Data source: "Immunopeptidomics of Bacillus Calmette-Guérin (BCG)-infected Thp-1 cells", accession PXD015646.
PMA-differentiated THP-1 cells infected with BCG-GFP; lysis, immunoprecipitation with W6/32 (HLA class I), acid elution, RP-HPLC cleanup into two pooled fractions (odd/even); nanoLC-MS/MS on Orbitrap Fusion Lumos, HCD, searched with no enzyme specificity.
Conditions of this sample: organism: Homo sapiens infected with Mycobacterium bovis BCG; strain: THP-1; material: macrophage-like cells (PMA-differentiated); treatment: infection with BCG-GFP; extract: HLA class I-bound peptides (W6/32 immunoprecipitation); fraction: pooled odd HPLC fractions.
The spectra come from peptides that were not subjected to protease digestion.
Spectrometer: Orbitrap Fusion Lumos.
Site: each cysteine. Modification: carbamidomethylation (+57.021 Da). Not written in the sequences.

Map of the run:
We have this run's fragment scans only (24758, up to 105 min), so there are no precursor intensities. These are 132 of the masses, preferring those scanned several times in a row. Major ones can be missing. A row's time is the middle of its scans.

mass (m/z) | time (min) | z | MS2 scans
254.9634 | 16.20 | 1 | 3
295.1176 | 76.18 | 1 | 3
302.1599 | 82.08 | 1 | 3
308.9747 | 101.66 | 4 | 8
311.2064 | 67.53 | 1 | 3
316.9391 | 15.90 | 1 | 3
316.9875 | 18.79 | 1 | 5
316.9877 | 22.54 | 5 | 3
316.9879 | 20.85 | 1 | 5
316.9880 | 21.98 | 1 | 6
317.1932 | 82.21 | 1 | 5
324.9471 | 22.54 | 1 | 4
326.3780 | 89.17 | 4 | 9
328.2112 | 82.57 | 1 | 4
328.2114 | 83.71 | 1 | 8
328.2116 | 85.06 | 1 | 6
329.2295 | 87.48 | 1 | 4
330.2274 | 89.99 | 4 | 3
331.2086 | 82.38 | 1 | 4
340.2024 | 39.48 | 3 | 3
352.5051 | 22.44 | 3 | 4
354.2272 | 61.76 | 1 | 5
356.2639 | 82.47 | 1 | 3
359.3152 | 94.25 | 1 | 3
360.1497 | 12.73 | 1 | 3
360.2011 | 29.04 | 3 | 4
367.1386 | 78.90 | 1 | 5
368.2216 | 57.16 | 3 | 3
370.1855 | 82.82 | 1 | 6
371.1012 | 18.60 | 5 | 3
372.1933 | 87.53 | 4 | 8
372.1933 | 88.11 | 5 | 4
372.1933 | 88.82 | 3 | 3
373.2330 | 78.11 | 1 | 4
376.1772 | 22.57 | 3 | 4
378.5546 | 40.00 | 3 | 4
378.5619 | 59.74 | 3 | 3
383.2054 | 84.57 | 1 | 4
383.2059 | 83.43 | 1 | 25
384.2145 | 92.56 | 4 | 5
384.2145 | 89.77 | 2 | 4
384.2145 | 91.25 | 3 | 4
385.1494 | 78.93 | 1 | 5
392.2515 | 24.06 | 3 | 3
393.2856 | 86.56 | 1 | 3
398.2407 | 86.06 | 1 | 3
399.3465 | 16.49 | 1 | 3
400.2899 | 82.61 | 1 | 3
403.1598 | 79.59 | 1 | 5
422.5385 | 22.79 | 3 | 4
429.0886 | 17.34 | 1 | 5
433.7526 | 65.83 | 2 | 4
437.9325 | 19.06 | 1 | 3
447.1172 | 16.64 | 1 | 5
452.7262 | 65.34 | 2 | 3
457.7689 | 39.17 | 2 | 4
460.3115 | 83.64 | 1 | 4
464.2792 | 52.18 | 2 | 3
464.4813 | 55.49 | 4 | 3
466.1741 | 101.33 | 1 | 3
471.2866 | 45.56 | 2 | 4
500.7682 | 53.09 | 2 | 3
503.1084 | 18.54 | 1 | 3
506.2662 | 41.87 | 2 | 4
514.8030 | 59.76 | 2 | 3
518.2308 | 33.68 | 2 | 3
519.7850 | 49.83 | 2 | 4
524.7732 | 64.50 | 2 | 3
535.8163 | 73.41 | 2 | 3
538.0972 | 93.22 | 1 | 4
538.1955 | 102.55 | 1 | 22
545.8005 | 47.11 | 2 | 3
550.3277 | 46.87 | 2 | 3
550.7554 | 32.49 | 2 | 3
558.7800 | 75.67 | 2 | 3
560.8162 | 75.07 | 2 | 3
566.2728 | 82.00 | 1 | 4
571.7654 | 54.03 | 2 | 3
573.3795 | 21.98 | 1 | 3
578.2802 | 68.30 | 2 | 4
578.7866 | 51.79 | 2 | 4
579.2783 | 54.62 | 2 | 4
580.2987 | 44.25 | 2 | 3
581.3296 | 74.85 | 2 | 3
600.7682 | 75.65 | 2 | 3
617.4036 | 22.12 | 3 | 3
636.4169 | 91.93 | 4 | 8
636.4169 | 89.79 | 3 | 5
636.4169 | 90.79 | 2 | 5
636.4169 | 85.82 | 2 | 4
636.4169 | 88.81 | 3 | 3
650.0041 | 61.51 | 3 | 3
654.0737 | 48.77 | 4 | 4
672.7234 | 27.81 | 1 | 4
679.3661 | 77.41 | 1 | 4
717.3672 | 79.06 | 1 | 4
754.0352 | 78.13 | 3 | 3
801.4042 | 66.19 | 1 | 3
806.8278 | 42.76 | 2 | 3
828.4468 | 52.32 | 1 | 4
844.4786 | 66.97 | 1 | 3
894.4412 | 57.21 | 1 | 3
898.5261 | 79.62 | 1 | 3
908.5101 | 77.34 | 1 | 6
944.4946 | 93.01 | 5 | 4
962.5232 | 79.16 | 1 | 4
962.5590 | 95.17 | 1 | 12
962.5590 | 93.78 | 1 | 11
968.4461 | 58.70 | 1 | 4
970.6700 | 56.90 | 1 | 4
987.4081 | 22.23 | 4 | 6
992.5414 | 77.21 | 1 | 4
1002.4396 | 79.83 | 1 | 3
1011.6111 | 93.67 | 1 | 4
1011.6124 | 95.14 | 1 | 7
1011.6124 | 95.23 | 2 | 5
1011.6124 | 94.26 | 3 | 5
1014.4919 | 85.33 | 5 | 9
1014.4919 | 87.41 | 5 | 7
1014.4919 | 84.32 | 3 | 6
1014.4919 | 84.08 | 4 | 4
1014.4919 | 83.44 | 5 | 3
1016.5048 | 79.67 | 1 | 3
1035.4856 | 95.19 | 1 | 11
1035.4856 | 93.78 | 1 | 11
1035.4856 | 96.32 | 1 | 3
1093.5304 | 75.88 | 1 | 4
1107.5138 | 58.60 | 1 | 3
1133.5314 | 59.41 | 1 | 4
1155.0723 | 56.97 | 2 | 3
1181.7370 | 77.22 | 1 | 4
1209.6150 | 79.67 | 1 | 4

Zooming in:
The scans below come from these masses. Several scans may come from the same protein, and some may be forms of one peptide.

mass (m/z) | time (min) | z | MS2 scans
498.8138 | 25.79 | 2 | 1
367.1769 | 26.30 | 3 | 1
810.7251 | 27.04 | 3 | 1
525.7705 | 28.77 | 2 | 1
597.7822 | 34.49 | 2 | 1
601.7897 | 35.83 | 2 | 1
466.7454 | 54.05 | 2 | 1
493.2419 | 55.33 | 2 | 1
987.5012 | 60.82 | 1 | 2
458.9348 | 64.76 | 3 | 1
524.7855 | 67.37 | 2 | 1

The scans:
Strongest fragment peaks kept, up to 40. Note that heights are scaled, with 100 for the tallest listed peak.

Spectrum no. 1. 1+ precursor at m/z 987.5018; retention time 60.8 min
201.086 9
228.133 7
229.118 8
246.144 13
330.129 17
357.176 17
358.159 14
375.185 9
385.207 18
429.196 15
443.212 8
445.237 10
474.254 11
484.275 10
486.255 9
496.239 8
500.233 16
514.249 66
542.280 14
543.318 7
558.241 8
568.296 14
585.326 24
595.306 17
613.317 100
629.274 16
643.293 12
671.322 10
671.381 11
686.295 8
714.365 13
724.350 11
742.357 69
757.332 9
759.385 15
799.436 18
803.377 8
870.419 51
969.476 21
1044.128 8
Assigned peaks: y2 +QV 246.144; y3 +E 375.185; y4 +V 474.254; y7 +AEE 803.377; b4 385.207; b5 +E 514.249; b6 +V 613.317; b7 +E 742.357; b8 +Q 870.419; y2-H2O 228.133; y3-H2O 357.176; b5-H2O 496.239; b6-H2O 595.306; b7-H2O 724.350; a5 486.255; a6 585.326; a7 714.365; prec-H2O 969.476; internal AE 201.086; internal EV 229.118; internal AEE 330.129; internal EEV 358.159; internal AEEV 429.196; internal LAEE 443.212
Putative peptide: ALAEEVEQV
Conf.: highly likely
From: Apolipoprotein L2 (APOL2, Q9BQE5, Homo sapiens)

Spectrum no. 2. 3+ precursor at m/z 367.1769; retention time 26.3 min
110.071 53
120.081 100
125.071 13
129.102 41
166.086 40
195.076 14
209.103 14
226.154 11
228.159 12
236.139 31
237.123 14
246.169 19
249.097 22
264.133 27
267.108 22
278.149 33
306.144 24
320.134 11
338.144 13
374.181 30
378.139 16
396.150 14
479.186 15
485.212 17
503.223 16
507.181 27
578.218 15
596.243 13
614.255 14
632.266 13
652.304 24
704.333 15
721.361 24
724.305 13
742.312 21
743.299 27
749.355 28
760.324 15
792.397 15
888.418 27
Assigned peaks: y1 +F 166.086; y2 +A 237.123; y3 +H 374.181; y4 +E 503.223; y5 +E 632.266; y6 +Q 760.324; y7 +K 888.418; y4-H2O 485.212; y5-H2O 614.255; y6-H2O 742.312; y6-NH3 743.299; b2-NH3 195.076; internal HA 209.103; internal PK 226.154; internal EH-H2O 249.097; internal EH 267.108; internal EHA-H2O 320.134; internal EHA 338.144; internal EEH-H2O 378.139; internal EEH 396.150; internal PKQEEH 749.355; Imm-H 110.071; Imm-F 120.081
Putative peptide: NPKQEEHAF
Conf.: almost certain
From: Protrudin (ZFYVE27, Q5T4F4, Homo sapiens)

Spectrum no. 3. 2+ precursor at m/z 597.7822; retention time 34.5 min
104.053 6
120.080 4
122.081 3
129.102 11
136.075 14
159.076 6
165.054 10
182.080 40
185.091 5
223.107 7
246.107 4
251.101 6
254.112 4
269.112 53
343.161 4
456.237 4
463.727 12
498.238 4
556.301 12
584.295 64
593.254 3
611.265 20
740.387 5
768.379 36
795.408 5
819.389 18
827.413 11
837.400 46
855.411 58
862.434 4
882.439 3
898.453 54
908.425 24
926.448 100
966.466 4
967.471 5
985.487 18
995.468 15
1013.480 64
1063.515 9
Assigned peaks: y1 +Y 182.080; y2 +S 269.112; y6 611.265; y9 +RAQ 966.466; y10 +P 1063.515; b4 456.237; b5 +Q 584.295; b7 +PS 768.379; b8 +S 855.411; b9 +A 926.448; b9++ 463.727; b10 +S 1013.480; y2-H2O 251.101; y6-H2O 593.254; b8-H2O 837.400; b10-H2O 995.468; b10-H2O++ 498.238; a5 556.301; a7 740.387; a8 827.413; a9 898.453; a10 985.487; internal SA 159.076; internal PS 185.091; internal SSA 246.107; internal PSSA 343.161; Imm-M 104.053; Imm-Y 136.075; y9 M+1 967.471
Putative peptide: MPRAQPSSASY
Conf.: almost certain
From: Angiomotin (AMOT, Q4VCS5, Homo sapiens)

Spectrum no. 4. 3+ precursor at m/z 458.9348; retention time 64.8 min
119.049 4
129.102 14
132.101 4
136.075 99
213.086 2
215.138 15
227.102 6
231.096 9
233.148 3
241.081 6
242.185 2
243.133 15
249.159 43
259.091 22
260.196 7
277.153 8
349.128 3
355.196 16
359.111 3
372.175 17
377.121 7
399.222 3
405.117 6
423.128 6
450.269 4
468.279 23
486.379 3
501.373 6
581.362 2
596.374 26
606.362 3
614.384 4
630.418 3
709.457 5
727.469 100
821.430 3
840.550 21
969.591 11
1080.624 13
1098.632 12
Assigned peaks: y1 +L 132.101; y2 +K 260.196; y4 +KL 501.373; y5 +E 630.418; y6 +P 727.469; y7 +L 840.550; y8 +E 969.591; y9 +E 1098.632; y10++ +L 606.362; b2 +YL 277.153; y2-H2O 242.185; y6-H2O 709.457; y9-H2O 1080.624; a2 249.159; internal LE-CO 215.138; internal PE 227.102; internal EE-CO 231.096; internal EE-H2O 241.081; internal LE 243.133; internal EE 259.091; internal PEK 355.196; internal LEE 372.175; internal LPEK 468.279; internal PEKLK 596.374; Imm-Y 136.075
Putative peptide: YLEELPEKLKL
Conf.: almost certain
From: Glutathione S-transferase Mu 5 (GSTM5, P46439, Homo sapiens) (or a close relative)

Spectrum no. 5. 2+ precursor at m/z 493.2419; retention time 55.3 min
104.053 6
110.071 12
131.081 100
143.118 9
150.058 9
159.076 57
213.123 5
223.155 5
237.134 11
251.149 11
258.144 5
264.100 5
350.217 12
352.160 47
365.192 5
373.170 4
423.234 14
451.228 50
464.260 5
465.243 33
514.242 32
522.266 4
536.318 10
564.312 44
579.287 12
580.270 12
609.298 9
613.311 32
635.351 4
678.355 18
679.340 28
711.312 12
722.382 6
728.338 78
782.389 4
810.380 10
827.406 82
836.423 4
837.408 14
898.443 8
Assigned peaks: y1 +M 150.058; y2 +N 264.100; y4 +HI 514.242; y5 +V 613.311; y6 +D 728.338; y7 +V 827.406; y8 +A 898.443; b2 +SA 159.076; b3 +V 258.144; b4 +D 373.170; b6 +VH 609.298; b7 +I 722.382; b8 +N 836.423; y6-NH3 711.312; y7-NH3 810.380; a2 131.081; internal HI-CO 223.155; internal VH 237.134; internal HI 251.149; internal VHI 350.217; internal DVH 352.160; internal HIN 365.192; internal VDVH 451.228; internal VHIN 464.260; internal DVHI 465.243; Imm-M 104.053; Imm-H 110.071
Putative peptide: SAVDVHINM
Conf.: almost certain
From: Large proline-rich protein BAG6 (BAG6, P46379, Homo sapiens)

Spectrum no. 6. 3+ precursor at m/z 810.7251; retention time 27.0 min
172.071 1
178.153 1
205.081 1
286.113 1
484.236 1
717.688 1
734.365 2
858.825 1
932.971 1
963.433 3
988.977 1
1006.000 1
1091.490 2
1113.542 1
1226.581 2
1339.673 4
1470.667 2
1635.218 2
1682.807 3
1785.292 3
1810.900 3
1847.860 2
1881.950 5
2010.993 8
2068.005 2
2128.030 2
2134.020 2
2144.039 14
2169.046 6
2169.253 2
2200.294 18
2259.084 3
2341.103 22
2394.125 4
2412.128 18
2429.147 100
Assigned peaks: y2 +DA 205.081; y10 963.433; y11 +Q 1091.490; y19++ 988.977; y22 +NPA 2259.084; b2 +GN 172.071; b3 +N 286.113; b9++ 484.236; b12 +AST 1226.581; b13 +L 1339.673; b14++ +Q 734.365; b16 +SQ 1682.807; b17 +K 1810.900; b18 +A 1881.950; b19 +E 2010.993; b19++ 1006.000; b20 +G 2068.005; b21 +T 2169.046; b22++ +G 1113.542; b23 +D 2341.103; y21-NH3 2128.030; b18-NH3++ 932.971
Putative peptide: GNNPAKNRDASTLQSQKAEGTGDA
Conf.: almost certain
From: High mobility group nucleosome-binding domain-containing protein 4 (HMGN4, O00479, Homo sapiens)

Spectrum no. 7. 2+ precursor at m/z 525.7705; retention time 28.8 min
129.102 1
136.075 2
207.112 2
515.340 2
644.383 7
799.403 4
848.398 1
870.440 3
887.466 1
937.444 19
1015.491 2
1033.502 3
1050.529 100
Assigned peaks: y4 515.340; y5 +E 644.383; y8 +AGD 887.466; b7 848.398; y7-NH3 799.403; y8-NH3 870.440; a2 207.112; prec 1050.529; Imm-Y 136.075
Putative peptide: YAGDERRAL
Conf.: almost certain
From: Semaphorin-4A (SEMA4A, Q9H3S1, Homo sapiens)

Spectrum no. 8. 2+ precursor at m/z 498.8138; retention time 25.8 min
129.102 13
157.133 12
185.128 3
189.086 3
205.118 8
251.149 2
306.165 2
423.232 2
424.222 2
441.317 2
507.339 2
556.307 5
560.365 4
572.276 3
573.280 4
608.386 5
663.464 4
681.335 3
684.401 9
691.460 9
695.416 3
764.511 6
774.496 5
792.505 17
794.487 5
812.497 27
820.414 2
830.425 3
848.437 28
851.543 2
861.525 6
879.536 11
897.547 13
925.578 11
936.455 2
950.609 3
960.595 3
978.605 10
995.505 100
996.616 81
Assigned peaks: y2 +SV 205.118; y3 +T 306.165; y5 +HL 556.307; y6 +K 684.401; y7 +K 812.497; y8 +L 925.578; b2 +AL 185.128; b4 +KK 441.317; b6 +HL 691.460; b7 +T 792.505; b8 +S 879.536; y7-H2O 794.487; b5-H2O 560.365; b7-H2O 774.496; b8-H2O 861.525; a2 157.133; a6 663.464; a7 764.511; a8 851.543; prec 996.616; internal LKKH 507.339
Putative peptide: ALKKHLTSV
Conf.: almost certain
From: Zinc finger and BTB domain-containing protein 6 (ZBTB6, Q15916, Homo sapiens)

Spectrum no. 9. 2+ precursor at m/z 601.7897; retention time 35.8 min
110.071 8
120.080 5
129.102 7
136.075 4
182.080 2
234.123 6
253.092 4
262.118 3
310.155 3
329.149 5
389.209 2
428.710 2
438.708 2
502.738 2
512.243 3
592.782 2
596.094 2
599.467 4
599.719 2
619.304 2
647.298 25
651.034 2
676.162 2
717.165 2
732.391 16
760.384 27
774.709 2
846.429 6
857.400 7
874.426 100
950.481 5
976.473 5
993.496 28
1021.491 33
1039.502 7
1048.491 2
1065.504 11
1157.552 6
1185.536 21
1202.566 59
Assigned peaks: y1 +Y 182.080; y2 +F 329.149; y7 950.481; y8 +D 1065.504; b2 +HD 253.092; b5 +RTH 647.298; b6 +L 760.384; b7 +N 874.426; b8 +F 1021.491; y8-NH3 1048.491; b7-NH3 857.400; b7-H2O++ 428.710; b8-NH3++ 502.738; a5 619.304; a6 732.391; a7 846.429; a8 993.496; prec-H2O++ 592.782; prec 1202.566; internal NF-CO 234.123; internal NF 262.118; Imm-H 110.071; Imm-F 120.080; Imm-Y 136.075
Putative peptide: HDRTHLNFY
Conf.: almost certain
From: Transmembrane protein 180 (MFSD13A, Q14CX5, Homo sapiens)

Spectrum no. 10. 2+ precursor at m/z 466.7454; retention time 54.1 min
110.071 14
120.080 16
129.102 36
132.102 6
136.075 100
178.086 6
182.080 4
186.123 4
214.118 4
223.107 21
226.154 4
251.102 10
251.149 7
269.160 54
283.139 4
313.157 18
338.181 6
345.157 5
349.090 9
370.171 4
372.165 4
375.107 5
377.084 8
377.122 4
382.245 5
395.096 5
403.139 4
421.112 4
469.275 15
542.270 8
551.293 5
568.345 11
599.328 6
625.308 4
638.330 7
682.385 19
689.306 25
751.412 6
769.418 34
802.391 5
Assigned peaks: y1 +L 132.102; y2 +H 269.160; y3 +I 382.245; y4 +S 469.275; y5 +V 568.345; y6 +N 682.385; y7 +S 769.418; b2 +YS 251.102; y2-H2O 251.149; y7-H2O 751.412; a2 223.107; internal NV-CO 186.123; internal NV 214.118; internal SIH 338.181; Imm-H 110.071; Imm-Y 136.075
Putative peptide: YSNVSIHL
Conf.: almost certain
From: Coiled-coil domain-containing protein 82 (CCDC82, Q8N4S0, Homo sapiens)

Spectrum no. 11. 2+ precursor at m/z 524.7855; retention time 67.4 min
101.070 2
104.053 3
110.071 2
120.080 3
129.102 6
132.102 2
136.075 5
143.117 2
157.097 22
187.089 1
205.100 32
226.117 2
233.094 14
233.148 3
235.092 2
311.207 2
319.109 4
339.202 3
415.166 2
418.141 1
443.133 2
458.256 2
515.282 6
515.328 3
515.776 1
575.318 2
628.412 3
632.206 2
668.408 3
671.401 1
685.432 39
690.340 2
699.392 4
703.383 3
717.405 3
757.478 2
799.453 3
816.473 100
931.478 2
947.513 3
Assigned peaks: y4 515.328; y5 +L 628.412; y6 +G 685.432; y7 +M 816.473; y8 +M 947.513; b2 +TM 233.094; b6 690.340; b8 +LQ 931.478; y6-NH3 668.408; y7-NH3 799.453; a2 205.100; prec-H2O++ 515.776; internal MGLR 458.256; Imm-Q 101.070; Imm-M 104.053
Putative peptide: TMMGLRLQV
Conf.: almost certain
From: Large proline-rich protein BAG6 (BAG6, P46379, Homo sapiens)

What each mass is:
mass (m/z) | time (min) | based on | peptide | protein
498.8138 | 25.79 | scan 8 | ALKKHLTSV | ZBTB6
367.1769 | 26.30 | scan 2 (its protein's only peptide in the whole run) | NPKQEEHAF | ZFYVE27 (rests on one peptide)
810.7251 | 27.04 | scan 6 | GNNPAKNRDASTLQSQKAEGTGDA | HMGN4
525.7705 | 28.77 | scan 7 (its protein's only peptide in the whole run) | YAGDERRAL | SEMA4A (rests on one peptide)
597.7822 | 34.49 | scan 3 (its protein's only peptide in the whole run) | MPRAQPSSASY | AMOT (rests on one peptide)
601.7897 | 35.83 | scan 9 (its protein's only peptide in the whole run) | HDRTHLNFY | MFSD13A (rests on one peptide)
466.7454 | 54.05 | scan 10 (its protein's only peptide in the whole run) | YSNVSIHL | CCDC82 (rests on one peptide)
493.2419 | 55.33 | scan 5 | SAVDVHINM | BAG6
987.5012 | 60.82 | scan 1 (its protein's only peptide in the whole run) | ALAEEVEQV | APOL2 (rests on one peptide)
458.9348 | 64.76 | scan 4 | YLEELPEKLKL | GSTM5 (or a close relative)
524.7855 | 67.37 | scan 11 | TMMGLRLQV | BAG6

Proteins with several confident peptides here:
- Scans 5 and 11: 2 peptides of Large proline-rich protein BAG6 (BAG6, P46379, Homo sapiens). These scans cover residues 145-153 and 916-924 of its 1132 residues.